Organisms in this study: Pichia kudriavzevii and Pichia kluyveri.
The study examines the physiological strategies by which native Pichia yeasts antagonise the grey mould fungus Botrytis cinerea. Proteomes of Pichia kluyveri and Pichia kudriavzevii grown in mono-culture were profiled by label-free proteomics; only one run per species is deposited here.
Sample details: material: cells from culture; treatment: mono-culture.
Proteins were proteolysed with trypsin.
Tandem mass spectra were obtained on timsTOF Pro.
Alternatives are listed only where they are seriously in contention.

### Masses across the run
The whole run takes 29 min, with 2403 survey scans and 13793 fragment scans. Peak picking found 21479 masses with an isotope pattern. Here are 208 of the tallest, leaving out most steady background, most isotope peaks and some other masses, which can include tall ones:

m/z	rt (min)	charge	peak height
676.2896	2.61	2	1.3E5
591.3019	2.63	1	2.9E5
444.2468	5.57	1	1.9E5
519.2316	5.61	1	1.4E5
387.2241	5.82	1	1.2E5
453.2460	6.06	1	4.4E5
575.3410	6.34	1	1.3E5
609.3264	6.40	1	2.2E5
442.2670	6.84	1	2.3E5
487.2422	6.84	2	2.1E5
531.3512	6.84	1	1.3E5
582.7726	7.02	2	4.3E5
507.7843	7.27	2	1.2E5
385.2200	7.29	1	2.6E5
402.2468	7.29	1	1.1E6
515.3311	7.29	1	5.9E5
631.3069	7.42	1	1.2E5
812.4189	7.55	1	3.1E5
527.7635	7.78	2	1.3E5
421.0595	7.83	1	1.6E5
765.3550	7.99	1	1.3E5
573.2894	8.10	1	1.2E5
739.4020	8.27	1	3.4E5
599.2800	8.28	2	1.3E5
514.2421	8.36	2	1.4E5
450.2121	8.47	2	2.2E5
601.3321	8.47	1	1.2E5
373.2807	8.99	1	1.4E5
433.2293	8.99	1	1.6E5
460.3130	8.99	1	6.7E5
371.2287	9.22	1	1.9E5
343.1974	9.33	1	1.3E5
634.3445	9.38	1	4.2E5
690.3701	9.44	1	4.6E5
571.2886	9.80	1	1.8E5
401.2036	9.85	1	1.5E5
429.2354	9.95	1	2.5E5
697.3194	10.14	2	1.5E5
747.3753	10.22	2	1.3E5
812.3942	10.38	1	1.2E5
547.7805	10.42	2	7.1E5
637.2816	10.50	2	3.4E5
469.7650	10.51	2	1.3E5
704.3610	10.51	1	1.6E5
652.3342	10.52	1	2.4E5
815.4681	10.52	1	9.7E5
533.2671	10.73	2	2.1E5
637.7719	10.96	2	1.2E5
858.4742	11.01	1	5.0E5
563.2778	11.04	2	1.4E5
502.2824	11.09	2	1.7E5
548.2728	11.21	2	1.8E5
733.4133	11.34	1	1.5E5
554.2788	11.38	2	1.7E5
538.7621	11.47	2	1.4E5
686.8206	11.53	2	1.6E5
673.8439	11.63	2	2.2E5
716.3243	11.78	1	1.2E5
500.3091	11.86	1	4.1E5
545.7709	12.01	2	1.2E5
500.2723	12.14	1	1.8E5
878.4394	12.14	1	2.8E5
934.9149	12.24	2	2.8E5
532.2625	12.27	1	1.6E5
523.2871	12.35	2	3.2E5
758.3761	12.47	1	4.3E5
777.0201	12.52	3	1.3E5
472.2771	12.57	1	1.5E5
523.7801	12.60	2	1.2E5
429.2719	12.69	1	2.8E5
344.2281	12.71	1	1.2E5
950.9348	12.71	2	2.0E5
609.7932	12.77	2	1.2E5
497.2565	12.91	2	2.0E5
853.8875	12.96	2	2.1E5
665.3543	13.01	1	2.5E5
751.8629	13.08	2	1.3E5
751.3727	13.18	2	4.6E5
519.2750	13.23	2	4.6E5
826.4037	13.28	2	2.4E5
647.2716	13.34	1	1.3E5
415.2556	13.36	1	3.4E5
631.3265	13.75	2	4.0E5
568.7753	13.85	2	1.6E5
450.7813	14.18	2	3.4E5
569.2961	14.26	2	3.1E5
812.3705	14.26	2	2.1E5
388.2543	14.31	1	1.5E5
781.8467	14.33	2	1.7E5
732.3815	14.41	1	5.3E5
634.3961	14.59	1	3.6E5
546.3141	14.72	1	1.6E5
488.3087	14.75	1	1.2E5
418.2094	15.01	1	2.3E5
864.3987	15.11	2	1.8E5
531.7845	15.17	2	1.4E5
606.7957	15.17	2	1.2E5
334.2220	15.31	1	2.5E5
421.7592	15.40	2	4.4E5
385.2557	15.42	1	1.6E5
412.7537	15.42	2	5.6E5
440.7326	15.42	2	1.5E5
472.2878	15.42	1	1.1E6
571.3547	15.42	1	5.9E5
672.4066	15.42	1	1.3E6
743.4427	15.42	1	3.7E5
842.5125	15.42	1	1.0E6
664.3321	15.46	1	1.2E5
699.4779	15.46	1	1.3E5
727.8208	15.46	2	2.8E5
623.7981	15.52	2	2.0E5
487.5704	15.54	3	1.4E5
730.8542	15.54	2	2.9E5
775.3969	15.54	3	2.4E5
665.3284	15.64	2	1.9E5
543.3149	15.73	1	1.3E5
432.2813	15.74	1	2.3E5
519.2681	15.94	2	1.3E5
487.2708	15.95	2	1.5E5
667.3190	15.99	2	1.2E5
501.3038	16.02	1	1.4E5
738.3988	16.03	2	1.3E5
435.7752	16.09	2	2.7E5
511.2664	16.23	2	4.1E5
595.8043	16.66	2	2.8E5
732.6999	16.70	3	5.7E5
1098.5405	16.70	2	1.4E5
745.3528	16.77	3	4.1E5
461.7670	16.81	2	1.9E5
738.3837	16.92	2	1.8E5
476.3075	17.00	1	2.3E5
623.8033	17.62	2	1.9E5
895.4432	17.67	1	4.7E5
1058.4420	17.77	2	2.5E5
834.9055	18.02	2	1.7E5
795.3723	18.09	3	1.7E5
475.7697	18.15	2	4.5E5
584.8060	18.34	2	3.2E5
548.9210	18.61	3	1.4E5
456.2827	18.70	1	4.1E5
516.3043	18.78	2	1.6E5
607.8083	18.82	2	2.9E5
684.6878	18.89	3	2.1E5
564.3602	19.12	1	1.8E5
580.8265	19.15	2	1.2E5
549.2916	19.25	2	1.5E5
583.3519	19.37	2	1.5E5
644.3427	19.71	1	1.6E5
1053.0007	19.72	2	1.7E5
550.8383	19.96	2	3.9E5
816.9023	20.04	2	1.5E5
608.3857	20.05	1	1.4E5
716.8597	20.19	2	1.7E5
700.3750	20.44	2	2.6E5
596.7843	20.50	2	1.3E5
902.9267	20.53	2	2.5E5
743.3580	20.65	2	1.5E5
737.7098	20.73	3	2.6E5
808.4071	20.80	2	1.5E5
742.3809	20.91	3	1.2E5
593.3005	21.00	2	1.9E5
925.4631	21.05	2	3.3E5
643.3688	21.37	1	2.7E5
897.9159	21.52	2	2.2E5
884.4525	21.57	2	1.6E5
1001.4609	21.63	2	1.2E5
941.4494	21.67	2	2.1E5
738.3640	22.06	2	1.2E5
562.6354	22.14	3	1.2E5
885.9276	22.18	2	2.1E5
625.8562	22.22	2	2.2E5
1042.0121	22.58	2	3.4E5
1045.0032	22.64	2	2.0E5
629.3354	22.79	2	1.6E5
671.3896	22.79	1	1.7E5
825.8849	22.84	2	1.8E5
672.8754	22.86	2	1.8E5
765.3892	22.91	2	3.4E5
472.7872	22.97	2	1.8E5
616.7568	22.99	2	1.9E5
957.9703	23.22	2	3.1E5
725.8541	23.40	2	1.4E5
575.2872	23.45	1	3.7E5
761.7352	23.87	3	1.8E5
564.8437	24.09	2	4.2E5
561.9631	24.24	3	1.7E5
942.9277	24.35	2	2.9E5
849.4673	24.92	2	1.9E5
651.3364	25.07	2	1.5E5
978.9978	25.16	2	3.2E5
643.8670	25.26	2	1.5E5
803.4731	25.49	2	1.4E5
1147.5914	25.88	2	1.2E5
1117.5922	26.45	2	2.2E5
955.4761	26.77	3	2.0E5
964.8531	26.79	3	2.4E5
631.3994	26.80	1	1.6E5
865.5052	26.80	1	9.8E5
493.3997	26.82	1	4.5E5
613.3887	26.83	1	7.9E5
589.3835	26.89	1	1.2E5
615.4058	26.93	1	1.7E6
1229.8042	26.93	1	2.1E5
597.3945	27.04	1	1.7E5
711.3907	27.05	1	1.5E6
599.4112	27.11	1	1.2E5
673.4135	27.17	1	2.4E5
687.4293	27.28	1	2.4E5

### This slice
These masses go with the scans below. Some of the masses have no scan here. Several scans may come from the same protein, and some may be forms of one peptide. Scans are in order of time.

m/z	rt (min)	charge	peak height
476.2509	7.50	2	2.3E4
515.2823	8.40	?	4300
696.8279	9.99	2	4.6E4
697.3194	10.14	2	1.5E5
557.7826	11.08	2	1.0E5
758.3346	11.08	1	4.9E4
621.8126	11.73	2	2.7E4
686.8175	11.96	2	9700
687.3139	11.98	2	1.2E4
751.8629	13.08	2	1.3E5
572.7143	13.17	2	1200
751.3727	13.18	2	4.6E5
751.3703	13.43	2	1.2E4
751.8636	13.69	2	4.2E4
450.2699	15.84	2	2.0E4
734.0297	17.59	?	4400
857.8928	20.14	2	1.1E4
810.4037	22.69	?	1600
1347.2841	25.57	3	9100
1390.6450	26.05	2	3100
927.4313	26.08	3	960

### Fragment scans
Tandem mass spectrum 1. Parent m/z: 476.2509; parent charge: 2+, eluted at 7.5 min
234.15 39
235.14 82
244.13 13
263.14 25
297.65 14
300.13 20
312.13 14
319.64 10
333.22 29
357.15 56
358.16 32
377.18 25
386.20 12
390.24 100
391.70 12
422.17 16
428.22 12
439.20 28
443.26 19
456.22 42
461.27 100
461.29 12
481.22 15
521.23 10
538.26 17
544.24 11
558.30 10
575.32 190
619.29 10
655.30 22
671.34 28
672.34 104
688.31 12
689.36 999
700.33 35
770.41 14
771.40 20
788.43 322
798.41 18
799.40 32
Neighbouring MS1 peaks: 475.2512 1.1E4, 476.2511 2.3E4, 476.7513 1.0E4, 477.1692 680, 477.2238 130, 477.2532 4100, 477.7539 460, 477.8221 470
Ranked matches:
- YVNNAGVSK | 0.99
From: Beta-glucosidase-like protein NCA3, mitochondrial (BOH78_0700, A0A099NWG8)
Annotated peaks:
ion	m/z
y2	234.15
a2	235.14
int. GVS	244.13
b2	263.14
y3	333.22
int. NNAG	357.15
b3	377.18
y8-NH3^2	386.20
y4	390.24
y5-H2O	443.26
y5	461.27
y6-NH3	558.30
y6	575.32
b6	619.29
y7-H2O	671.34
y7-NH3	672.34
y7	689.36
y8-H2O	770.41
y8-NH3	771.40
y8	788.43

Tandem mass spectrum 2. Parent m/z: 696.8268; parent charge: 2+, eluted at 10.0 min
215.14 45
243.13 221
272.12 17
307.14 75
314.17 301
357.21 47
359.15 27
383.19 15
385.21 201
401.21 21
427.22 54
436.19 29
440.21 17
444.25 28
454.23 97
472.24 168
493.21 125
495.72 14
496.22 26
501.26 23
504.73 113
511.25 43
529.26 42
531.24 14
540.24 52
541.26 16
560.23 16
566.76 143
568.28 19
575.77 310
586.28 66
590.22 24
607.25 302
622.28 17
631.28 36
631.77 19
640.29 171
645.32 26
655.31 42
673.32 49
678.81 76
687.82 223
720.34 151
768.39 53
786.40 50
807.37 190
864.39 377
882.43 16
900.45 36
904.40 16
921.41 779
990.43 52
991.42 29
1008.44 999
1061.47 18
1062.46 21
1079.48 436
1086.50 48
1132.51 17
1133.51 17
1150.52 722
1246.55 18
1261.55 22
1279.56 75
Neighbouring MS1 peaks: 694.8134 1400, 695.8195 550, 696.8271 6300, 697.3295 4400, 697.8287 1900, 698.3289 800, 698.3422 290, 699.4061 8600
Ranked matches:
- IEAASGGSINGEC(cam)K | 0.99
From: Beta-glucosidase-like protein NCA3, mitochondrial (BOH78_0700, A0A099NWG8)
Annotated peaks:
ion	m/z
a2	215.14
b2	243.13
int. EAA	272.12
y2	307.14
b3	314.17
a4	357.21
b4	385.21
y3	436.19
a5	444.25
b5-H2O	454.23
b5	472.24
y4	493.21
y10-H2O^2	495.72
y10-NH3^2	496.22
y10^2	504.73
b6-H2O	511.25
b6	529.26
y11-H2O^2	531.24
y11^2	540.24
y12-H2O^2	566.76
b7-H2O	568.28
y12^2	575.77
b7	586.28
y5-NH3	590.22
y5	607.25
y13-H2O^2	631.28
y13-NH3^2	631.77
y13^2	640.29
a8	645.32
b8-H2O	655.31
b8	673.32
p-H2O^2	687.82
y6	720.34
b9-H2O	768.39
b9	786.40
y7	807.37
y8	864.39
b10-H2O	882.43
b10	900.45
y9-NH3	904.40
y9	921.41
y10-H2O	990.43
y10-NH3	991.42
y10	1008.44
y11-H2O	1061.47
y11-NH3	1062.46
y11	1079.48
b12	1086.50
y12-H2O	1132.51
y12-NH3	1133.51
y12	1150.52
b13	1246.55
y13-H2O	1261.55
y13	1279.56

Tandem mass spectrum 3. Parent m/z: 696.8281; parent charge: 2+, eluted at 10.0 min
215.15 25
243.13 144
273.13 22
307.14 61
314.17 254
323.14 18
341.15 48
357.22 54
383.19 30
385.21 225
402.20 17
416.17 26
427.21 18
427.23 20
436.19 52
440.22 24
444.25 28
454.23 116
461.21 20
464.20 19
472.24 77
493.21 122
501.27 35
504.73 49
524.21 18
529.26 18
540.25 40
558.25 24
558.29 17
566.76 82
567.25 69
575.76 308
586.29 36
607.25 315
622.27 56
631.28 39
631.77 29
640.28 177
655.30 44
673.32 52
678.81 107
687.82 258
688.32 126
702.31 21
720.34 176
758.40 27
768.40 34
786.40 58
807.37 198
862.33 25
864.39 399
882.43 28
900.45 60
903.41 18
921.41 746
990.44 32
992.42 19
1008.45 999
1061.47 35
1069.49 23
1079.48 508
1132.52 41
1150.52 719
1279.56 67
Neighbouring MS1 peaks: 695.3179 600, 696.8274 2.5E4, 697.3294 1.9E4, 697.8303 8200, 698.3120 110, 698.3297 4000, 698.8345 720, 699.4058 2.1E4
Same precursor as scan 2 and at about the same time. Recurring here: scan 2's y10, y10^2, y11, y11^2, y12, y12^2, y13 and y13^2.
Ranked matches:
- IEAASGGSINGEC(cam)K | 0.99
From: Beta-glucosidase-like protein NCA3, mitochondrial (BOH78_0700, A0A099NWG8)
Annotated peaks:
ion	m/z
b2	243.13
y2	307.14
b3	314.17
a4	357.22
b4	385.21
y3	436.19
a5	444.25
b5-H2O	454.23
y9^2	461.21
b5	472.24
y4	493.21
a6	501.27
y10^2	504.73
b6	529.26
y11^2	540.25
a7	558.29
y12-H2O^2	566.76
y12-NH3^2	567.25
y12^2	575.76
b7	586.29
y5	607.25
y13-H2O^2	631.28
y13-NH3^2	631.77
y13^2	640.28
b8-H2O	655.30
b8	673.32
p-H2O^2	687.82
p-NH3^2	688.32
y6	720.34
a9	758.40
b9-H2O	768.40
b9	786.40
y7	807.37
y8	864.39
b10-H2O	882.43
b10	900.45
y9-H2O	903.41
y9	921.41
y10-H2O	990.44
y10	1008.45
y11-H2O	1061.47
b12-NH3	1069.49
y11	1079.48
y12-H2O	1132.52
y12	1150.52
y13	1279.56

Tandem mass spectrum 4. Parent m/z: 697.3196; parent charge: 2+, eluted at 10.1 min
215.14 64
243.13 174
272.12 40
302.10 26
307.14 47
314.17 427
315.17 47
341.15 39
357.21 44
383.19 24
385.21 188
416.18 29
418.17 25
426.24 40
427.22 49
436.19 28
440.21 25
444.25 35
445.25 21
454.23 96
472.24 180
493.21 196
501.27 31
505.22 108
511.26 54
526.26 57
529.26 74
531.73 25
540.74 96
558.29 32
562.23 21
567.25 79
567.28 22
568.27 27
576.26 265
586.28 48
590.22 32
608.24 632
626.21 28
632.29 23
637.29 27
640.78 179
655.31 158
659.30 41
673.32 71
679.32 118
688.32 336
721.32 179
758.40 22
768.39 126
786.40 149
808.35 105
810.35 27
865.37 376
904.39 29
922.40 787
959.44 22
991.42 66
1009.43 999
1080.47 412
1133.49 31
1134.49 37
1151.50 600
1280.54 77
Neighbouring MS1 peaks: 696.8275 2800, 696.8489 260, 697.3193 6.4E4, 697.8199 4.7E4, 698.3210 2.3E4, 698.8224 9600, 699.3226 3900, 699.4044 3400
Compared with scan 3, the neutral mass is about 0.98 Da heavier. Shared peaks include scan 3's b5, b6, b7, b8, b9, y2, y3 and y4. Shifted by that mass: scan 3's y5 to 608.24, y6 to 721.32, y7 to 808.35, y8 to 865.37, y9 to 922.40.
Ranked matches:
- IEAASGGSIN(deam)GEC(cam)K | 0.99
From: Beta-glucosidase-like protein NCA3, mitochondrial (BOH78_0700, A0A099NWG8)
Annotated peaks:
ion	m/z
a2	215.14
b2	243.13
int. EAA	272.12
int. N(deam)GE	302.10
y2	307.14
b3	314.17
a4	357.21
b4	385.21
y3-H2O	418.17
y3	436.19
b5-H2O	454.23
b5	472.24
y4	493.21
a6	501.27
y10^2	505.22
b6-H2O	511.26
b6	529.26
y11-H2O^2	531.73
y11^2	540.74
a7	558.29
y12-H2O^2	567.25
b7-H2O	568.27
y12^2	576.26
b7	586.28
y5-H2O	590.22
y5	608.24
y13^2	640.78
b8-H2O	655.31
b8	673.32
p-H2O^2	688.32
y6	721.32
a9	758.40
b9-H2O	768.39
b9	786.40
y7	808.35
y8	865.37
y9-H2O	904.39
y9	922.40
y10-H2O	991.42
y10	1009.43
y11	1080.47
y12-H2O	1133.49
y12-H2O M+1	1134.49
y12	1151.50
y13	1280.54

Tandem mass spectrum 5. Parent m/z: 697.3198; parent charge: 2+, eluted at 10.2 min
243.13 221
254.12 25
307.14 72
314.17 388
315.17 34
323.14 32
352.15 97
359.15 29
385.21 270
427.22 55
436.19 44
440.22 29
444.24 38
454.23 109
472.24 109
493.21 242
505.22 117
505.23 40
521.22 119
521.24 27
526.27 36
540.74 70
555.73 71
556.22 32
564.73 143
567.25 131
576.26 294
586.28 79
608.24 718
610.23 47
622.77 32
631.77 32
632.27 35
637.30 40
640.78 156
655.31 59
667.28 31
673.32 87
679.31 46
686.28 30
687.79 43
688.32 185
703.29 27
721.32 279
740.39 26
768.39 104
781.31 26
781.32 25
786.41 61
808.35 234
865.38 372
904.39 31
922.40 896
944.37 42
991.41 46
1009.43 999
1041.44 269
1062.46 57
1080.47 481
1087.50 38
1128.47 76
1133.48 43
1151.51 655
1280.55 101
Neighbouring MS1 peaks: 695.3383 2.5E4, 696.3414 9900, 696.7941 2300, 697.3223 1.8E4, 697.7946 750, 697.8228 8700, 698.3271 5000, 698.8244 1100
Same precursor as scan 4 and at about the same time. The peaks in common include scan 4's y10, y10^2, y11, y11^2, y12, y12^2, y13 and y13^2.
Ranked matches:
- IEAASGGSIN(deam)GEC(cam)K | 0.99
From: Beta-glucosidase-like protein NCA3, mitochondrial (BOH78_0700, A0A099NWG8)
Annotated peaks:
ion	m/z
b2	243.13
y2	307.14
b3	314.17
b4	385.21
y3	436.19
a5	444.24
b5-H2O	454.23
b5	472.24
y4	493.21
y10^2	505.22
y11^2	540.74
y12-H2O^2	567.25
y12^2	576.26
b7	586.28
y5	608.24
y13-H2O^2	631.77
y13-NH3^2	632.27
y13^2	640.78
b8-H2O	655.31
b8	673.32
p-H2O^2	688.32
y6	721.32
b9-H2O	768.39
b9	786.41
y7	808.35
y8	865.38
y9-H2O	904.39
y9	922.40
y10-H2O	991.41
y10	1009.43
y11-H2O	1062.46
y11	1080.47
b12	1087.50
y12	1151.51
y13	1280.55

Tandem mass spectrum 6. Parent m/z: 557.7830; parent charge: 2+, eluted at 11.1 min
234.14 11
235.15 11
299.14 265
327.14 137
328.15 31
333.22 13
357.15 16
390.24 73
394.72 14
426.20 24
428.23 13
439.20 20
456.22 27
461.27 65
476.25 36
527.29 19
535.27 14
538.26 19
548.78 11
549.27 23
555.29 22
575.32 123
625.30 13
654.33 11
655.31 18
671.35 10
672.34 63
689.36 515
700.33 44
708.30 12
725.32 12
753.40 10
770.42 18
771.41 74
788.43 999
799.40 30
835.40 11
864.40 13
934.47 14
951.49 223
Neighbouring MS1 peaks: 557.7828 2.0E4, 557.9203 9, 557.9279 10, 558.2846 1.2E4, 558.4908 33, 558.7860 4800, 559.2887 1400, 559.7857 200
Against scan 1, the neutral mass is about 163.06 Da heavier. Recurring here: scan 1's y2, y3, y4, y5, y6, y7 and y8. Moved by the same mass: that scan's b2 to 426.20 (b3 here).
Ranked matches:
- YYVNNAGVSK | 0.99
From: Beta-glucosidase-like protein NCA3, mitochondrial (BOH78_0700, A0A099NWG8)
Annotated peaks:
ion	m/z
y2	234.14
a2	299.14
b2	327.14
y3	333.22
int. NNAG	357.15
y4	390.24
y8^2	394.72
b3	426.20
y5	461.27
y9^2	476.25
p-H2O^2	548.78
p-NH3^2	549.27
y6	575.32
y7-H2O	671.35
y7-NH3	672.34
y7	689.36
b6-NH3	708.30
b6	725.32
y8-H2O	770.42
y8-NH3	771.41
y8	788.43
b8-NH3	864.40
y9-NH3	934.47
y9	951.49

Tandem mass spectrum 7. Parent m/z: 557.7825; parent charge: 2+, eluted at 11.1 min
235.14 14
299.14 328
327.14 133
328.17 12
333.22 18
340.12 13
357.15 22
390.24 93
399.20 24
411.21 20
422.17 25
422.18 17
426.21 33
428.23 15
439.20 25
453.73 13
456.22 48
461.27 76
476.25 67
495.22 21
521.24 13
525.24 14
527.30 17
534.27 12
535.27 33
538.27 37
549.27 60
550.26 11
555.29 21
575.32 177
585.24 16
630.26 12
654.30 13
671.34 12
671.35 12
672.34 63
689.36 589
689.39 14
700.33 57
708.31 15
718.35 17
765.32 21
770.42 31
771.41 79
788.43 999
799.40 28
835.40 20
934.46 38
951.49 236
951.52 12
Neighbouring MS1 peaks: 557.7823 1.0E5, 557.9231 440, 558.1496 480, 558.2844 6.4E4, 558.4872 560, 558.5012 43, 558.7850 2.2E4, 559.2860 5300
The same precursor as scan 6 and at about the same time. Shared peaks include scan 6's y3, y4, y5, y6, y7, y8, y9 and y9^2.
Ranked matches:
- YYVNNAGVSK | 0.99
From: Beta-glucosidase-like protein NCA3, mitochondrial (BOH78_0700, A0A099NWG8)
Annotated peaks:
ion	m/z
a2	299.14
b2	327.14
y3	333.22
int. NNAG	357.15
y4	390.24
int. VNNA	399.20
b3	426.21
y5	461.27
y9^2	476.25
p-NH3^2	549.27
y6	575.32
b5	654.30
y7-H2O	671.35
y7-NH3	672.34
y7	689.36
b6-NH3	708.31
b7-NH3	765.32
y8-H2O	770.42
y8-NH3	771.41
y8	788.43
y9-NH3	934.46
y9	951.49

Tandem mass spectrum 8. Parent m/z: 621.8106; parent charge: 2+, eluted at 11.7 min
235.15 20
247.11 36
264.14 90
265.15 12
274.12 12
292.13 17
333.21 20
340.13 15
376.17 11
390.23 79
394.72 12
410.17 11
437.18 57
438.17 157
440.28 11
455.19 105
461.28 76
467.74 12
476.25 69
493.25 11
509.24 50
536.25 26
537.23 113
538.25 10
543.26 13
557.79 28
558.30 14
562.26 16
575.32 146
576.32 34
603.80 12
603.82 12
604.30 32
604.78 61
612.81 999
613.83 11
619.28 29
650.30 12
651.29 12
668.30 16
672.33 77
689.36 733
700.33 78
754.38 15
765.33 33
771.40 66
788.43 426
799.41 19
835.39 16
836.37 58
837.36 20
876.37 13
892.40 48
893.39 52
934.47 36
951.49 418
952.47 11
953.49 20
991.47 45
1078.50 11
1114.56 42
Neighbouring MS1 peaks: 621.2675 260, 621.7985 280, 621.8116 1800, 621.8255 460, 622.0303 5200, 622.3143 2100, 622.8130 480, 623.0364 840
Relative to scan 6, the neutral mass is about 128.06 Da heavier. Recurring here: that scan's y4, y5, y6, y7, y8, y8^2, y9 and y9^2. Shifted by that mass: that scan's b2 to 455.19 (b3 here).
Ranked matches:
- QYYVNNAGVSK | 0.99
From: Beta-glucosidase-like protein NCA3, mitochondrial (BOH78_0700, A0A099NWG8)
Annotated peaks:
ion	m/z
a2	264.14
b2-H2O	274.12
b2	292.13
y3	333.21
y4	390.23
y8^2	394.72
b3-H2O	437.18
b3-NH3	438.17
b3	455.19
y5	461.28
y9-NH3^2	467.74
y9^2	476.25
b4-H2O	536.25
b4-NH3	537.23
y10^2	557.79
y6-NH3	558.30
y6	575.32
p-H2O^2	612.81
b5-H2O	650.30
b5-NH3	651.29
b5	668.30
y7-NH3	672.33
y7	689.36
b6-NH3	765.33
y8-NH3	771.40
y8	788.43
b7-NH3	836.37
b8-H2O	892.40
b8-NH3	893.39
y9-NH3	934.47
y9	951.49
b9-H2O	991.47
b10-H2O	1078.50
y10	1114.56

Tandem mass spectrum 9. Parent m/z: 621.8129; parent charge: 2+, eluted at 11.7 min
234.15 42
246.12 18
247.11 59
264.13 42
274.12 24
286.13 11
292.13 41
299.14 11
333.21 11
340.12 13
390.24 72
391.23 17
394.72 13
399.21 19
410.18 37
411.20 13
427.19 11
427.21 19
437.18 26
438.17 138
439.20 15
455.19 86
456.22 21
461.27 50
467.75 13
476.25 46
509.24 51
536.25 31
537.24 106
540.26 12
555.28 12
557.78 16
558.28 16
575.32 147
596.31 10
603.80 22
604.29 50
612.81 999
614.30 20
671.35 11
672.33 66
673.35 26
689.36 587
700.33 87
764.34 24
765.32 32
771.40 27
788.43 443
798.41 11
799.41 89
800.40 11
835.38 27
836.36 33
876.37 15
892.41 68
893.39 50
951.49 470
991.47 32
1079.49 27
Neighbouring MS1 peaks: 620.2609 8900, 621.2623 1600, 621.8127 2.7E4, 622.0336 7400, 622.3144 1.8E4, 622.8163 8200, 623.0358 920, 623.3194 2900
Same precursor as scan 8 and at about the same time. The peaks in common include scan 8's y5, y6, y7, y8, y8^2, y9, y9^2 and y10^2.
Ranked matches:
- QYYVNNAGVSK | 0.99
From: Beta-glucosidase-like protein NCA3, mitochondrial (BOH78_0700, A0A099NWG8)
Annotated peaks:
ion	m/z
y2	234.15
a2	264.13
b2-H2O	274.12
b2	292.13
y3	333.21
y4	390.24
y8^2	394.72
b3-H2O	437.18
b3-NH3	438.17
b3	455.19
y5	461.27
y9^2	476.25
b4-H2O	536.25
b4-NH3	537.24
y10^2	557.78
y10^2 M+1	558.28
y6	575.32
p-H2O^2	612.81
y7-H2O	671.35
y7-NH3	672.33
y7	689.36
b6-H2O	764.34
b6-NH3	765.32
y8-NH3	771.40
y8	788.43
b7-H2O	835.38
b7-NH3	836.36
b8-H2O	892.41
y9	951.49
b9-H2O	991.47
b10-NH3	1079.49

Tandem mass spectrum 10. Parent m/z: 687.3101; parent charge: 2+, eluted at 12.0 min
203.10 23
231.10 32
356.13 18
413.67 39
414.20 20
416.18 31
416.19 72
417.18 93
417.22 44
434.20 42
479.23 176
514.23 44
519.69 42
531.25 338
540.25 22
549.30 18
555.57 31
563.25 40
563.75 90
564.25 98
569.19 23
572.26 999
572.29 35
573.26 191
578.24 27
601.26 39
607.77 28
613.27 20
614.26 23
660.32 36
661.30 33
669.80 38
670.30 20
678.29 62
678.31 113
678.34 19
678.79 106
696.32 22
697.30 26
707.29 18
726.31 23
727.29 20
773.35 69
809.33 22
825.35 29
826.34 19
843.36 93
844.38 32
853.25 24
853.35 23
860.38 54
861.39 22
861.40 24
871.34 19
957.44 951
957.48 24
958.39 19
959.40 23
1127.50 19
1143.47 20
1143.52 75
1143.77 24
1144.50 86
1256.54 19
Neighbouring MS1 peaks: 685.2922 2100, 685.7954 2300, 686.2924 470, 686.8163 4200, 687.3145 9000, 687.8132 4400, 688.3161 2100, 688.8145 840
Ranked matches:
- TQ(deam)WPSNQPSDGR | 0.98
From: Beta-glucosidase-like protein NCA3, mitochondrial (BOH78_0700, A0A099NWG8)
Annotated peaks:
ion	m/z
a2	203.10
b2	231.10
y4-H2O	416.18
b3	417.18
y4	434.20
y9^2	479.23
b4	514.23
y5	531.25
y10-H2O^2	563.25
y10-NH3^2	563.75
y10^2	572.26
b5	601.26
p-H2O^2	678.31
p-NH3^2	678.79
b6-H2O	697.30
y7	773.35
b7-H2O	825.35
b7-NH3	826.34
b7	843.36
y9	957.44
y10	1143.52

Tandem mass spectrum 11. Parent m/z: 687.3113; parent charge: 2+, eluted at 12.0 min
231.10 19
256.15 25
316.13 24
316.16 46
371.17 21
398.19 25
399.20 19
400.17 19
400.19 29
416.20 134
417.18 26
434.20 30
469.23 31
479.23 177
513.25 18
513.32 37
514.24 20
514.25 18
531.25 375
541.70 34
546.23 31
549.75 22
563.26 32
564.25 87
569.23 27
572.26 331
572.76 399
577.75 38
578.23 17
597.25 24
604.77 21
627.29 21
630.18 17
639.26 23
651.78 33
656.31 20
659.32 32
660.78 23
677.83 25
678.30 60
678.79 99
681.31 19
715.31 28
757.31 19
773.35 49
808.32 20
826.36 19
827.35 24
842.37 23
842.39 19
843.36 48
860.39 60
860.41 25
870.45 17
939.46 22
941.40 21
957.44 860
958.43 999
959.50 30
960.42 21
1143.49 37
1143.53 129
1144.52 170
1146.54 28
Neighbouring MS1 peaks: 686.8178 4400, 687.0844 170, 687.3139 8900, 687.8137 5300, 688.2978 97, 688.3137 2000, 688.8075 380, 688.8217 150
The same precursor as scan 10 and at about the same time. Recurring here: that scan's b7, y4, y5, y7, y9, y9^2, y10 and y10^2.
Ranked matches:
- TQ(deam)WPSNQPSDGR | 0.95
From: Beta-glucosidase-like protein NCA3, mitochondrial (BOH78_0700, A0A099NWG8)
Annotated peaks:
ion	m/z
b2	231.10
int. WPS	371.17
y4-H2O	416.20
b3	417.18
y4	434.20
y9^2	479.23
y5-H2O	513.25
y5	531.25
y10-H2O^2	563.26
y10^2	572.26
y10^2 M+1	572.76
y6	659.32
p-H2O^2	678.30
p-NH3^2	678.79
b6	715.31
y7	773.35
y8-H2O	842.37
b7	843.36
y8	860.39
y9	957.44
y10	1143.53

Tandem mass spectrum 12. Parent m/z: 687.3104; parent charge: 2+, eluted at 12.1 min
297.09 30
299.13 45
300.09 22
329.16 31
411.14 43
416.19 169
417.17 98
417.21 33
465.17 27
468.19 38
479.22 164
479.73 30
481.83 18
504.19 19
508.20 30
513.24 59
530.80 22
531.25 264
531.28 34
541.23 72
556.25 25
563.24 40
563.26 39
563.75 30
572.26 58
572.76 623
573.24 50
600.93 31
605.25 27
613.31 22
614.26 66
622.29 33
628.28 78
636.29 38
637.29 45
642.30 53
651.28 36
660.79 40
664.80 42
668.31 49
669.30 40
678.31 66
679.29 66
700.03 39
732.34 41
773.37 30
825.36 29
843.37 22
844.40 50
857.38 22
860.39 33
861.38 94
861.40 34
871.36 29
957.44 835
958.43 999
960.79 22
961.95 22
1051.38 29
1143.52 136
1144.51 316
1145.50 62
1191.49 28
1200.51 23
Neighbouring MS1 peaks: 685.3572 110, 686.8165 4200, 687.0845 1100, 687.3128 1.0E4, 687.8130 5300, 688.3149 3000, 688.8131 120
Ranked matches:
- TQ(deam)WPSNQPSDGR | 0.40
From: Beta-glucosidase-like protein NCA3, mitochondrial (BOH78_0700, A0A099NWG8), if the peptide is right
Annotated peaks:
ion	m/z
int. PSN	299.13
y3-H2O	329.16
y4-H2O	416.19
b3	417.17
y9^2	479.22
y5-H2O	513.24
y5	531.25
y10-H2O^2	563.26
y10-NH3^2	563.75
y10^2	572.26
y11-NH3^2	628.28
y6-NH3	642.30
p-H2O^2	678.31
b7-H2O	825.36
b7	843.37
y8	860.39
y8 M+1	861.40
y9	957.44
y10	1143.52

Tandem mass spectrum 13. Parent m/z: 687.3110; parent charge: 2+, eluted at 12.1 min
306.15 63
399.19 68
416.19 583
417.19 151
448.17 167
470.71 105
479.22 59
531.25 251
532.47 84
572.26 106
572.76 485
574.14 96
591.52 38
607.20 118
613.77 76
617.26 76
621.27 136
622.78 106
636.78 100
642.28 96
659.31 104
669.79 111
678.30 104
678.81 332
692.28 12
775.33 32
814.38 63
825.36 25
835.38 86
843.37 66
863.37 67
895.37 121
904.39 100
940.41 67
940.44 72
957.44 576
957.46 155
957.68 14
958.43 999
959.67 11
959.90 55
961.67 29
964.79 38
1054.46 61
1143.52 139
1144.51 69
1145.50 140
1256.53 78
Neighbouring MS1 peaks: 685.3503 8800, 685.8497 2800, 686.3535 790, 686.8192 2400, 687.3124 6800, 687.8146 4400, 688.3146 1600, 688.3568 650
Ranked matches:
- TQWPSN(deam)QPSDGR | 0.45
- TQ(deam)WPSNQPSDGR | 0.25
- TQWPSNQPSDGR selected as M+1 | 0.25
From: Beta-glucosidase-like protein NCA3, mitochondrial (BOH78_0700, A0A099NWG8)
Annotated peaks under the best match:
ion	m/z
b3	416.19
y9-H2O^2	470.71
y5	531.25
y10^2	572.76
y11^2	636.78
y6-NH3	642.28
y6	659.31
p-H2O^2	678.30
b7-H2O	825.36
b7	843.37
b8	940.41
y9	958.43
y10	1144.51

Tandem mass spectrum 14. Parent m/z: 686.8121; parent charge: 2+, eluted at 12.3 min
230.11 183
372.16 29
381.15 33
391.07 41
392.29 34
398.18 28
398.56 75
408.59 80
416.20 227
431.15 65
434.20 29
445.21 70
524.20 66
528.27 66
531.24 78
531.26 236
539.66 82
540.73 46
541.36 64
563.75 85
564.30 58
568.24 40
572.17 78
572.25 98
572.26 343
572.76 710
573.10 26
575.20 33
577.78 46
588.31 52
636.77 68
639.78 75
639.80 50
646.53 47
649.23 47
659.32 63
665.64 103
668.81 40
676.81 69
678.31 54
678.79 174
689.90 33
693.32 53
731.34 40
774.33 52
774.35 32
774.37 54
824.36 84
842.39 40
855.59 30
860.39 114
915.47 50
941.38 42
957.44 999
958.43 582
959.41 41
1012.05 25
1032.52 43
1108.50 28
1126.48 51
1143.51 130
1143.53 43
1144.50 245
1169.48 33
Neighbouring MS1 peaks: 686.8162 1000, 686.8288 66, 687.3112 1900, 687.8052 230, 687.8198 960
Compared with scan 10, the neutral mass is about 1.00 Da lighter. The peaks in common include scan 10's y4, y5, y9, y10 and y10^2.
Ranked matches:
- TQWPSNQPSDGR | 0.90
From: Beta-glucosidase-like protein NCA3, mitochondrial (BOH78_0700, A0A099NWG8)
Annotated peaks:
ion	m/z
b2	230.11
b3-H2O	398.18
b3	416.20
y4	434.20
y5	531.26
y10-NH3^2	563.75
y10^2	572.26
y6	659.32
p-NH3^2	678.31
b7-H2O	824.36
b7	842.39
y8	860.39
y9	957.44
y10-NH3	1126.48
y10	1143.51

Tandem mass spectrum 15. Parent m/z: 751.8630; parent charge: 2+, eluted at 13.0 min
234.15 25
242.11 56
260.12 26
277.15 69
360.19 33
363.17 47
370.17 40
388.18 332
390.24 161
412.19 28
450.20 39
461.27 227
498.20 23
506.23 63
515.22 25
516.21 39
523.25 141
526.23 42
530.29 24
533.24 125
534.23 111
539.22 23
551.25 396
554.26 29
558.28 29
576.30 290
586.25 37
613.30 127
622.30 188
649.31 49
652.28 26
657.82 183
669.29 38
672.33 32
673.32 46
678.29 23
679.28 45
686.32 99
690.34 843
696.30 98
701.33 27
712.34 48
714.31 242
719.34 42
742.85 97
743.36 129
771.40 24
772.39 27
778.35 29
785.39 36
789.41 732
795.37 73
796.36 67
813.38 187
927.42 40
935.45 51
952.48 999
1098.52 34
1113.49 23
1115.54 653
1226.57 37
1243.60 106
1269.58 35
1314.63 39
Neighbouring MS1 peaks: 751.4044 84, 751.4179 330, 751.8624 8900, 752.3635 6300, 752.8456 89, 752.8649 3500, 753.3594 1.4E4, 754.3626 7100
Compared with scan 9, the neutral mass is about 260.10 Da heavier. Shared peaks include scan 9's y2, y4 and y5.
Ranked matches:
- TSAQYYVNN(deam)AGVSK | 0.99
From: Beta-glucosidase-like protein NCA3, mitochondrial (BOH78_0700, A0A099NWG8)
Annotated peaks:
ion	m/z
y2	234.15
b3-H2O	242.11
b3	260.12
a4	360.19
int. AQY	363.17
b4-H2O	370.17
b4	388.18
y4	390.24
int. SAQY	450.20
y5	461.27
a5	523.25
int. AQYY	526.23
b5-H2O	533.24
b5-NH3	534.23
b5	551.25
int. QYYV	554.26
y10^2	558.28
y6	576.30
y11-H2O^2	613.30
y11^2	622.30
y12-NH3^2	649.31
y12^2	657.82
y7-H2O	672.33
y7-NH3	673.32
a6	686.32
y7	690.34
b6-H2O	696.30
y13^2	701.33
b6	714.31
p-H2O^2	742.85
p-NH3^2	743.36
y8-H2O	771.40
y8-NH3	772.39
a7	785.39
y8	789.41
b7-H2O	795.37
b7-NH3	796.36
b7	813.38
b8	927.42
y9-NH3	935.45
y9	952.48
y10-NH3	1098.52
b10	1113.49
y10	1115.54
y11-NH3	1226.57
y11	1243.60
b12	1269.58
y12	1314.63

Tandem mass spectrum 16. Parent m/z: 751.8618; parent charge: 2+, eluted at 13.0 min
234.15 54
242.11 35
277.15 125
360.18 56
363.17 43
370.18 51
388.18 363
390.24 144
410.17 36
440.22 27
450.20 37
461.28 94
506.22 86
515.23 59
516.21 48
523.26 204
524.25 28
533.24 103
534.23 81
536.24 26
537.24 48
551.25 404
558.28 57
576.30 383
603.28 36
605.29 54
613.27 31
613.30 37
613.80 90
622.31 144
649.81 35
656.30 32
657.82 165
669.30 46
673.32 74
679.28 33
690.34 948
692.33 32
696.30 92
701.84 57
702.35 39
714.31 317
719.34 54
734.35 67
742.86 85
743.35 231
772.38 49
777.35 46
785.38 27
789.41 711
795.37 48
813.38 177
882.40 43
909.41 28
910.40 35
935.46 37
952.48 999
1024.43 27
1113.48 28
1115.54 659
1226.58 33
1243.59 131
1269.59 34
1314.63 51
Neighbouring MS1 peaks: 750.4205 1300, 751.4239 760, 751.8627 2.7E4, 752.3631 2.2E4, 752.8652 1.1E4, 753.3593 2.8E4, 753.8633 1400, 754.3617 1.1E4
Same precursor as scan 15 and at about the same time. Shared peaks include scan 15's y8, y9, y10, y10^2, y11, y11^2, y12 and y12^2.
Ranked matches:
- TSAQYYVNN(deam)AGVSK | 0.98
From: Beta-glucosidase-like protein NCA3, mitochondrial (BOH78_0700, A0A099NWG8)
Annotated peaks:
ion	m/z
y2	234.15
b3-H2O	242.11
b4-H2O	370.18
b4	388.18
y4	390.24
int. SAQY	450.20
y5	461.28
b5-H2O	533.24
b5-NH3	534.23
b5	551.25
y10^2	558.28
y6	576.30
y11-H2O^2	613.30
y11^2	622.31
y12^2	657.82
y7-NH3	673.32
y7	690.34
y13-H2O^2	692.33
b6-H2O	696.30
b6	714.31
p-H2O^2	742.86
p-NH3^2	743.35
y8-NH3	772.38
a7	785.38
y8	789.41
b7-H2O	795.37
b7	813.38
b8-H2O	909.41
b8-NH3	910.40
y9-NH3	935.46
y9	952.48
b9-H2O	1024.43
b10	1113.48
y10	1115.54
y11-NH3	1226.58
y11	1243.59
b12	1269.59
y12	1314.63

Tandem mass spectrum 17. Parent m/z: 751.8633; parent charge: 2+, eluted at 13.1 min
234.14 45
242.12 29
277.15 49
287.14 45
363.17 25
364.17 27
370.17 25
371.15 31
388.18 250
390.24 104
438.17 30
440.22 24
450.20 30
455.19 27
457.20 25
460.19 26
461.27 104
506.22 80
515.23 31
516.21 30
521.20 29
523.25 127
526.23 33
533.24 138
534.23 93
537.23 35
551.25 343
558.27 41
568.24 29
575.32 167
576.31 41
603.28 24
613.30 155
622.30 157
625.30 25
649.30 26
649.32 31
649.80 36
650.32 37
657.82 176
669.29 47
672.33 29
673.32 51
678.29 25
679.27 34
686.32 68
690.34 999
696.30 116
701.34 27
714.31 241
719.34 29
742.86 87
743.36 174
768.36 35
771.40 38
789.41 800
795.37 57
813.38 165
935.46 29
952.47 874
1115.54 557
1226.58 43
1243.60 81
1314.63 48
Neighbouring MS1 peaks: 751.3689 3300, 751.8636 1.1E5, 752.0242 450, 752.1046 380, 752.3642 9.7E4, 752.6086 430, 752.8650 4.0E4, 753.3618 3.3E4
Same precursor as scan 15 and at about the same time. A modification may sit on another residue here, which would move the fragments between the two sites. The peaks in common include that scan's y9, y10, y10^2, y11, y11^2, y12, y12^2 and y13^2.
Ranked matches:
- TSAQYYVN(deam)NAGVSK | 0.85
- TSAQYYVNN(deam)AGVSK | 0.15
Same sequence; the site is what is uncertain.
From: Beta-glucosidase-like protein NCA3, mitochondrial (BOH78_0700, A0A099NWG8)
Annotated peaks under the best match:
ion	m/z
y2	234.14
b3-H2O	242.12
int. SAQ	287.14
int. AQY	363.17
b4-H2O	370.17
b4-NH3	371.15
b4	388.18
y4	390.24
int. SAQY	450.20
int. QYY	455.19
y5	461.27
a5	523.25
int. AQYY	526.23
b5-H2O	533.24
b5-NH3	534.23
b5	551.25
y10^2	558.27
y6	575.32
y11-H2O^2	613.30
y11^2	622.30
y12-NH3^2	649.30
y12-NH3^2 M+1	649.80
y12^2	657.82
y7-H2O	672.33
y7-NH3	673.32
a6	686.32
y7	690.34
b6-H2O	696.30
y13^2	701.34
b6	714.31
p-H2O^2	742.86
p-NH3^2	743.36
y8-H2O	771.40
y8	789.41
b7-H2O	795.37
b7	813.38
y9-NH3	935.46
y9	952.47
y10	1115.54
y11-NH3	1226.58
y11	1243.60
y12	1314.63

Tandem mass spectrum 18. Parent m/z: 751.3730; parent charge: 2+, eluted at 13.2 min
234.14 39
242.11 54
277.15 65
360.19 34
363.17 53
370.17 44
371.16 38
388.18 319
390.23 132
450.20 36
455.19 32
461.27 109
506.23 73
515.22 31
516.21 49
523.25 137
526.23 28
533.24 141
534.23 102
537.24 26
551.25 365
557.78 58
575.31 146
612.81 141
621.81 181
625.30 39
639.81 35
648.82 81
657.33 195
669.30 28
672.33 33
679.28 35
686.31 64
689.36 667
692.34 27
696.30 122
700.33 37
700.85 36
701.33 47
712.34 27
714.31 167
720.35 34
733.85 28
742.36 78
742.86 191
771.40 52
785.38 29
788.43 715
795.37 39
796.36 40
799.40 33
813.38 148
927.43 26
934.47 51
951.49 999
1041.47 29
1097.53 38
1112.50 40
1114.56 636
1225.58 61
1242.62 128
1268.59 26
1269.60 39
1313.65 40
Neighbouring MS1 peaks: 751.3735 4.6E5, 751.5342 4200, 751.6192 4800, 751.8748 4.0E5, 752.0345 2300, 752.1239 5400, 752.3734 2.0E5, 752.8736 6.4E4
Against scan 16, this peptide measures about 0.98 Da lighter. The peaks in common include that scan's b4, b5, b6, b7, y2, y4 and y5. Shifted by that mass: that scan's b10 to 1112.50, b12 to 1268.59, y6 to 575.31, y7 to 689.36, y8 to 788.43.
Ranked matches:
- TSAQYYVNNAGVSK | 0.99
From: Beta-glucosidase-like protein NCA3, mitochondrial (BOH78_0700, A0A099NWG8)
Annotated peaks:
ion	m/z
y2	234.14
b3-H2O	242.11
a4	360.19
int. AQY	363.17
b4-H2O	370.17
b4	388.18
y4	390.23
int. SAQY	450.20
int. QYY	455.19
y5	461.27
a5	523.25
int. AQYY	526.23
b5-H2O	533.24
b5-NH3	534.23
b5	551.25
y10^2	557.78
y6	575.31
y11-H2O^2	612.81
y11^2	621.81
y12-NH3^2	648.82
y12^2	657.33
y7-NH3	672.33
a6	686.31
y7	689.36
y13-NH3^2	692.34
b6-H2O	696.30
y13^2	700.85
b6	714.31
p-H2O^2	742.36
p-NH3^2	742.86
y8-NH3	771.40
a7	785.38
y8	788.43
b7-H2O	795.37
b7-NH3	796.36
b7	813.38
b8	927.43
y9-NH3	934.47
y9	951.49
b9	1041.47
y10-NH3	1097.53
b10	1112.50
y10	1114.56
y11-NH3	1225.58
y11	1242.62
b12	1268.59
b12 M+1	1269.60
y12	1313.65

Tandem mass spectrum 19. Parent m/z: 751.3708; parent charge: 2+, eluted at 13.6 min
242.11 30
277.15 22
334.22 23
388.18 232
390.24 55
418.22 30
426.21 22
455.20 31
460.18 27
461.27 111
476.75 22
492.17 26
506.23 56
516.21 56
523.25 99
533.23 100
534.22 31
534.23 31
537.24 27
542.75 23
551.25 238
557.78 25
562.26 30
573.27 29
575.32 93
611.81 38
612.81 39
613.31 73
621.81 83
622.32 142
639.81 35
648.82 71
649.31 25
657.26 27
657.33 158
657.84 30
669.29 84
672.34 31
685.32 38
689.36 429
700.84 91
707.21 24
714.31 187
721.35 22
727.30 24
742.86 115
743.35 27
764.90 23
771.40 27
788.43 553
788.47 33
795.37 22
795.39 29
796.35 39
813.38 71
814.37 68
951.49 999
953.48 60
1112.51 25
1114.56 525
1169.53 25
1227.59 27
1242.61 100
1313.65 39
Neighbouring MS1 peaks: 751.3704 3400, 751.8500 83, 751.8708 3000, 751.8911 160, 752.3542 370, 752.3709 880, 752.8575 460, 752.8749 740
Same precursor as scan 18 and at about the same time. The peaks in common include scan 18's y9, y10, y10^2, y11, y11^2, y12, y12^2 and y13^2.
Ranked matches:
- TSAQYYVNNAGVSK | 0.99
From: Beta-glucosidase-like protein NCA3, mitochondrial (BOH78_0700, A0A099NWG8)
Annotated peaks:
ion	m/z
b3-H2O	242.11
b4	388.18
y4	390.24
int. QYY	455.20
y5	461.27
a5	523.25
b5-H2O	533.23
b5-NH3	534.22
b5	551.25
y10^2	557.78
y6	575.32
y11-H2O^2	612.81
y11^2	621.81
y12-NH3^2	648.82
y12^2	657.33
y7-NH3	672.34
y7	689.36
y13^2	700.84
b6	714.31
p-NH3^2	742.86
y8-NH3	771.40
y8	788.43
b7-H2O	795.37
b7-NH3	796.35
b7	813.38
y9	951.49
b10	1112.51
y10	1114.56
b11	1169.53
y11	1242.61
y12	1313.65

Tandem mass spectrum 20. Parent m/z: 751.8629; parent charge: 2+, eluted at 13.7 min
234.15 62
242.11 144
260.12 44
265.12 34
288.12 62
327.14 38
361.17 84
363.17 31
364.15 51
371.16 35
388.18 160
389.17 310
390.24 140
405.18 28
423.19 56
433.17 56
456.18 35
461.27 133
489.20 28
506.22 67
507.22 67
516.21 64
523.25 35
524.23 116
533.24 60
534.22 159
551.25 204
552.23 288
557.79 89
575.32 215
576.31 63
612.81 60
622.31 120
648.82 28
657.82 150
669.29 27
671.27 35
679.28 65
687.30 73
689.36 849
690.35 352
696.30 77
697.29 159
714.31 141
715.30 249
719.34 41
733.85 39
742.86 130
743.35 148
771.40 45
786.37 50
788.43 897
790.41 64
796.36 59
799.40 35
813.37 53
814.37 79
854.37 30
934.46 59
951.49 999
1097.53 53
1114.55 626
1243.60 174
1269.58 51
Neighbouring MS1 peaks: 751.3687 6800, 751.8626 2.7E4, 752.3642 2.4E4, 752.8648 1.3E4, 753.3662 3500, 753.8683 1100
Same precursor as scan 15. A modification may sit on another residue here, which would move the fragments between the two sites. The peaks in common include scan 15's b3, b12, y2, y4, y5, y11, y11^2 and y12^2.
Ranked matches:
- TSAQ(deam)YYVNNAGVSK | 0.99
From: Beta-glucosidase-like protein NCA3, mitochondrial (BOH78_0700, A0A099NWG8)
Annotated peaks:
ion	m/z
y2	234.15
b3-H2O	242.11
b3	260.12
int. SAQ(deam)	288.12
int. YY	327.14
a4	361.17
int. AQ(deam)Y	364.15
b4-H2O	371.16
b4	389.17
y4	390.24
int. Q(deam)YY	456.18
y5	461.27
a5	524.23
b5-H2O	534.22
b5	552.23
y10^2	557.79
y6	575.32
y11^2	622.31
y12-H2O^2	648.82
y12^2	657.82
y7	689.36
b6-H2O	697.29
b6	715.30
p-H2O^2	742.86
p-NH3^2	743.35
y8-NH3	771.40
a7	786.37
y8	788.43
b7-H2O	796.36
b7	814.37
y9-NH3	934.46
y9	951.49
y10-NH3	1097.53
y10	1114.55
y11	1243.60
b12	1269.58

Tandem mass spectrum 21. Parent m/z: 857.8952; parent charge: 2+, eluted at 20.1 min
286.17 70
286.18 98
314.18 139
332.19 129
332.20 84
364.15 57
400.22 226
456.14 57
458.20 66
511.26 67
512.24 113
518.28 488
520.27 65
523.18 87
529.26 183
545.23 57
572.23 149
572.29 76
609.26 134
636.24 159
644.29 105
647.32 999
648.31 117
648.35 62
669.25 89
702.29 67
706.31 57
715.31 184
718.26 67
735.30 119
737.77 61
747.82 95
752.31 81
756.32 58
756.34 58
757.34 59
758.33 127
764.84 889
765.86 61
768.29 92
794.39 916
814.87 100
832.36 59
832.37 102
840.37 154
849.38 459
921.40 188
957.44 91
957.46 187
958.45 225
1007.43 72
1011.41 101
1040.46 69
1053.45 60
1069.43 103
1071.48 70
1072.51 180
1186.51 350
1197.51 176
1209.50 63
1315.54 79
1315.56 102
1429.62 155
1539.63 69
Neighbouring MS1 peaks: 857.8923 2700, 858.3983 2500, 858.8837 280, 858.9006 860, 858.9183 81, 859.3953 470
Ranked matches:
- SVVNEDNYFEWQGK | 0.99
From: Beta-glucosidase-like protein NCA3, mitochondrial (BOH78_0700, A0A099NWG8)
Annotated peaks:
ion	m/z
b3	286.17
y3-H2O	314.18
y3	332.19
b4	400.22
b5-H2O	511.26
b5-NH3	512.24
y4	518.28
b5	529.26
b6	644.29
y5	647.32
y11-H2O^2	706.31
y11^2	715.31
y12-NH3^2	756.32
b7	758.33
y12^2	764.84
y6	794.39
p-NH3^2	849.38
b8	921.40
y7	957.44
y8	1071.48
y9	1186.51
b10	1197.51
y10	1315.56
y11	1429.62

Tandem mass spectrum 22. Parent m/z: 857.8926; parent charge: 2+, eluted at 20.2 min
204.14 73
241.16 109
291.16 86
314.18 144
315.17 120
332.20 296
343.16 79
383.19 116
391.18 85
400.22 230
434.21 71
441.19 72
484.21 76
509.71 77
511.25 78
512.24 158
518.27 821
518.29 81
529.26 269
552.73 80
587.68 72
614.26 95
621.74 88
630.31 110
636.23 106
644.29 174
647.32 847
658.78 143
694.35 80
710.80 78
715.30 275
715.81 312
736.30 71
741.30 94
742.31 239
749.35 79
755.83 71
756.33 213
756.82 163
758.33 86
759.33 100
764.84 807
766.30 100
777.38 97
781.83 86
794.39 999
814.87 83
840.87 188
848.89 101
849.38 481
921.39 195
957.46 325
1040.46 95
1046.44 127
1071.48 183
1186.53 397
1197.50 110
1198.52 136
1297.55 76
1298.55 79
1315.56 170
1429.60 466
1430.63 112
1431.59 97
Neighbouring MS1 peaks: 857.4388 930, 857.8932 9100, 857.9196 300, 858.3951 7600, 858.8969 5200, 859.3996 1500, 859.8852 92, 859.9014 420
Same precursor as scan 21 and at about the same time. The peaks in common include scan 21's y6, y7, y8, y9, y10, y11, y11^2 and y12^2.
Ranked matches:
- SVVNEDNYFEWQGK | 0.99
From: Beta-glucosidase-like protein NCA3, mitochondrial (BOH78_0700, A0A099NWG8)
Annotated peaks:
ion	m/z
y2	204.14
y3-NH3	315.17
y3	332.20
b4-NH3	383.19
b4	400.22
b5-H2O	511.25
b5-NH3	512.24
y4	518.27
b5	529.26
b6	644.29
y5	647.32
y11^2	715.30
y11^2 M+1	715.81
b7-NH3	741.30
y12-H2O^2	755.83
y12-NH3^2	756.33
b7	758.33
y12^2	764.84
y6	794.39
p-H2O^2	848.89
p-NH3^2	849.38
b8	921.39
y7	957.46
y8	1071.48
y9	1186.53
b10	1197.50
y10-H2O	1297.55
y10-NH3	1298.55
y10	1315.56
y11	1429.60

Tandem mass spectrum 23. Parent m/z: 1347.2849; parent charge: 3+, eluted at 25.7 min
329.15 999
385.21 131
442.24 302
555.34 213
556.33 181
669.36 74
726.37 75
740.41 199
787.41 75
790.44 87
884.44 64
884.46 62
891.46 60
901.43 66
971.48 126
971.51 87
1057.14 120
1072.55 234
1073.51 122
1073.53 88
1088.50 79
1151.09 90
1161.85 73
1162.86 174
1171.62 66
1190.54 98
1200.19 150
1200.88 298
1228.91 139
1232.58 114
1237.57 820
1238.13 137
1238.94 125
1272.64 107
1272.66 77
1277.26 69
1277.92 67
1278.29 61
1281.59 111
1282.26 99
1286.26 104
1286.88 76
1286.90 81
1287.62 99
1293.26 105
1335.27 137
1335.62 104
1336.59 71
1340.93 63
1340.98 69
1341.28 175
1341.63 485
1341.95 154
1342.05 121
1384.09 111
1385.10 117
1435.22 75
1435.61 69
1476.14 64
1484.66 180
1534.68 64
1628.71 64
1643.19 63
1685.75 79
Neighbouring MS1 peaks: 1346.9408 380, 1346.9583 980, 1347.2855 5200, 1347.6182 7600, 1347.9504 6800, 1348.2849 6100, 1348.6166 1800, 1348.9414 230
Ranked matches:
- IEAASGGSINGECKYENGQLSSPDGCTVTVTSGSANIIFY | 0.90
From: Beta-glucosidase-like protein NCA3, mitochondrial (BOH78_0700, A0A099NWG8)
Annotated peaks:
ion	m/z
y2	329.15
b4	385.21
y3	442.24
y5	669.36
y6	740.41
y8	884.46
y9	971.48
y10	1072.55
y11	1171.62
y12	1272.64
p-H2O^3	1341.28
p-NH3^3	1341.63
b30-NH3^2	1476.14
b30^2	1484.66

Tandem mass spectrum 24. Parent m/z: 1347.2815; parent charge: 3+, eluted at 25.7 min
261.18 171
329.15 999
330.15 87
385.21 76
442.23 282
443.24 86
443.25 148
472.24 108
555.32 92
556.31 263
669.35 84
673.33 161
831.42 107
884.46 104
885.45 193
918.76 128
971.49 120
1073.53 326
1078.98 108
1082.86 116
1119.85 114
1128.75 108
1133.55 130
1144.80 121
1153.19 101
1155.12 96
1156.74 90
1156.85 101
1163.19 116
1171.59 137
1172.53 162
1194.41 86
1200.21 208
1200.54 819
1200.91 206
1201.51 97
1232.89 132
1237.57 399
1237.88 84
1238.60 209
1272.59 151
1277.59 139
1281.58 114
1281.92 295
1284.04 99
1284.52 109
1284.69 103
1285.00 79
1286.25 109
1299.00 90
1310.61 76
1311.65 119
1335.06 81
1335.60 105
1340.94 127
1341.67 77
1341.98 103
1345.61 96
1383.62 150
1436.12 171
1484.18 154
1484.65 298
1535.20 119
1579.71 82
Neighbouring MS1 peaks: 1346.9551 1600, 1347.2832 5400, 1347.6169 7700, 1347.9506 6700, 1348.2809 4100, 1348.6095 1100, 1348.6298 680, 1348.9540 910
The same precursor as scan 23 and at about the same time. Recurring here: that scan's b4, b30^2, y2, y3, y5, y8, y9 and y11.
Ranked matches:
- IEAASGGSINGECKYENGQLSSPDGCTVTVTSGSANIIFY | 0.90
From: Beta-glucosidase-like protein NCA3, mitochondrial (BOH78_0700, A0A099NWG8)
Annotated peaks:
ion	m/z
y2	329.15
b4	385.21
y3	442.23
b5	472.24
y4	555.32
y5	669.35
b8	673.33
y8	884.46
y9	971.49
y11	1171.59
b27^2	1335.06
b30^2	1484.65
b31^2	1535.20

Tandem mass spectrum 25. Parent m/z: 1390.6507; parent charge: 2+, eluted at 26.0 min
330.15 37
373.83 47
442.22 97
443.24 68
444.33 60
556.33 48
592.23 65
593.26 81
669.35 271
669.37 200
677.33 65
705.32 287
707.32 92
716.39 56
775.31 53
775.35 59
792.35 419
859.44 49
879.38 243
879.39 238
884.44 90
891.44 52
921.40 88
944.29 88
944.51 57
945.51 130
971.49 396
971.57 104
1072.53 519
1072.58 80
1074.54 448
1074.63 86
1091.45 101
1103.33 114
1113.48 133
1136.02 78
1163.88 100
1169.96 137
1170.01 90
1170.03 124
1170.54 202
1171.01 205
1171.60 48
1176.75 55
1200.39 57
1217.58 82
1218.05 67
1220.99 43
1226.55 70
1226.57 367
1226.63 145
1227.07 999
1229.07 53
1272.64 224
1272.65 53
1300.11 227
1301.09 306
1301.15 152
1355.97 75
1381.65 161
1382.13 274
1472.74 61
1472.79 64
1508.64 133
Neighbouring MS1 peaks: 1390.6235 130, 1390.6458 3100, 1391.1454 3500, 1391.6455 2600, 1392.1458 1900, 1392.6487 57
Against scan 24, this peptide measures about 1259.54 Da lighter. Recurring here: scan 24's y5, y9 and y11.
Ranked matches:
- YENGQLSSPDGC(cam)TVTVTSGSANIIFY | 0.90
From: Beta-glucosidase-like protein NCA3, mitochondrial (BOH78_0700, A0A099NWG8)
Annotated peaks:
ion	m/z
b5	592.23
y5	669.35
a6	677.33
b6	705.32
b7-NH3	775.31
b7	792.35
b8	879.38
y8	884.44
y9	971.49
y10	1072.53
b10	1091.45
y11	1171.60
y12	1272.65
p-H2O^2	1381.65
p-NH3^2	1382.13
y14	1472.74
b14	1508.64

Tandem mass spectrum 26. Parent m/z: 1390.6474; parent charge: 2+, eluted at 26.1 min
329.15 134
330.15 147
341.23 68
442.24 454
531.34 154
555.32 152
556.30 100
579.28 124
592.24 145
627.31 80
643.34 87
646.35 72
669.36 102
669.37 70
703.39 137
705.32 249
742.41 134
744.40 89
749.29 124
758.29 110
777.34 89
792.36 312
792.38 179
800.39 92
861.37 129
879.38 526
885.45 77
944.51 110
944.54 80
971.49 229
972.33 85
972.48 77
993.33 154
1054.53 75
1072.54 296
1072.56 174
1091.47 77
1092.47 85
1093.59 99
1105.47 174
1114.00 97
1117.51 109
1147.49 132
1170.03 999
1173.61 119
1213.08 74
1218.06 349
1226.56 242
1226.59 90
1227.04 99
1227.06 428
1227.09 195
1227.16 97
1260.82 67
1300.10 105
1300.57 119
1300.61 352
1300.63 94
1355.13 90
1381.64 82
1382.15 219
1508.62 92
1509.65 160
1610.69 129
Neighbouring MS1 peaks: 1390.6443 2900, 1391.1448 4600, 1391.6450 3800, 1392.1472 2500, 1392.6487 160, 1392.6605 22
Same precursor as scan 25 and at about the same time. The peaks in common include scan 25's b6, b7, b8, b10, b14, y5, y9 and y10.
Ranked matches:
- YENGQLSSPDGC(cam)TVTVTSGSANIIFY | 0.90
From: Beta-glucosidase-like protein NCA3, mitochondrial (BOH78_0700, A0A099NWG8)
Annotated peaks:
ion	m/z
y2	329.15
y3	442.24
y4	555.32
b5	592.24
y5	669.36
b6	705.32
b7	792.36
b8-H2O	861.37
b8	879.38
y9	971.49
y10-H2O	1054.53
y10	1072.54
b10	1091.47
b10 M+1	1092.47
p-H2O^2	1381.64
p-NH3^2	1382.15
b14	1508.62

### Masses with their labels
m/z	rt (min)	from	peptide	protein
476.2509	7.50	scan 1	YVNNAGVSK	Beta-glucosidase-like protein NCA3, mitochondrial (A0A099NWG8)
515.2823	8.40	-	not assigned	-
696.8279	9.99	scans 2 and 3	IEAASGGSINGEC(cam)K	Beta-glucosidase-like protein NCA3, mitochondrial (A0A099NWG8)
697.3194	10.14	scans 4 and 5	IEAASGGSIN(deam)GEC(cam)K	Beta-glucosidase-like protein NCA3, mitochondrial (A0A099NWG8)
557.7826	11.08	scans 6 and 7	YYVNNAGVSK	Beta-glucosidase-like protein NCA3, mitochondrial (A0A099NWG8)
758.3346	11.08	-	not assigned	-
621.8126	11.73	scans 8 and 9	QYYVNNAGVSK	Beta-glucosidase-like protein NCA3, mitochondrial (A0A099NWG8)
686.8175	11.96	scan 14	TQWPSNQPSDGR	Beta-glucosidase-like protein NCA3, mitochondrial (A0A099NWG8)
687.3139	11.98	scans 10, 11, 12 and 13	TQ(deam)WPSNQPSDGR	Beta-glucosidase-like protein NCA3, mitochondrial (A0A099NWG8)
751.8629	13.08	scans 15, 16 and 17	TSAQYYVNN(deam)AGVSK	Beta-glucosidase-like protein NCA3, mitochondrial (A0A099NWG8)
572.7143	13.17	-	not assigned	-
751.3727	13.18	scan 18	TSAQYYVNNAGVSK	Beta-glucosidase-like protein NCA3, mitochondrial (A0A099NWG8)
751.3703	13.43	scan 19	TSAQYYVNNAGVSK	Beta-glucosidase-like protein NCA3, mitochondrial (A0A099NWG8)
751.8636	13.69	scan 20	TSAQ(deam)YYVNNAGVSK	Beta-glucosidase-like protein NCA3, mitochondrial (A0A099NWG8)
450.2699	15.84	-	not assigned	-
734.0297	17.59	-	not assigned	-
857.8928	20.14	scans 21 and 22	SVVNEDNYFEWQGK	Beta-glucosidase-like protein NCA3, mitochondrial (A0A099NWG8)
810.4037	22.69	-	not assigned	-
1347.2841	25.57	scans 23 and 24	IEAASGGSINGECKYENGQLSSPDGCTVTVTSGSANIIFY	Beta-glucosidase-like protein NCA3, mitochondrial (A0A099NWG8)
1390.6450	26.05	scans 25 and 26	YENGQLSSPDGC(cam)TVTVTSGSANIIFY	Beta-glucosidase-like protein NCA3, mitochondrial (A0A099NWG8)
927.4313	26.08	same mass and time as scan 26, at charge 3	YENGQLSSPDGC(cam)TVTVTSGSANIIFY	Beta-glucosidase-like protein NCA3, mitochondrial (A0A099NWG8)

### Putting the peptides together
- Scans 1, 2, 3, 4, 5, 6, 7, 8, 9, 10, 11, 13, 14, 15, 16, 17, 18, 19, 20, 21, 22, 23, 24, 25 and 26: 9 peptides of Beta-glucosidase-like protein NCA3, mitochondrial (BOH78_0700, A0A099NWG8). These scans cover residues 182-193, 261-274, 276-289 and 339-378 of its 378 residues. Scan 12 may belong here too.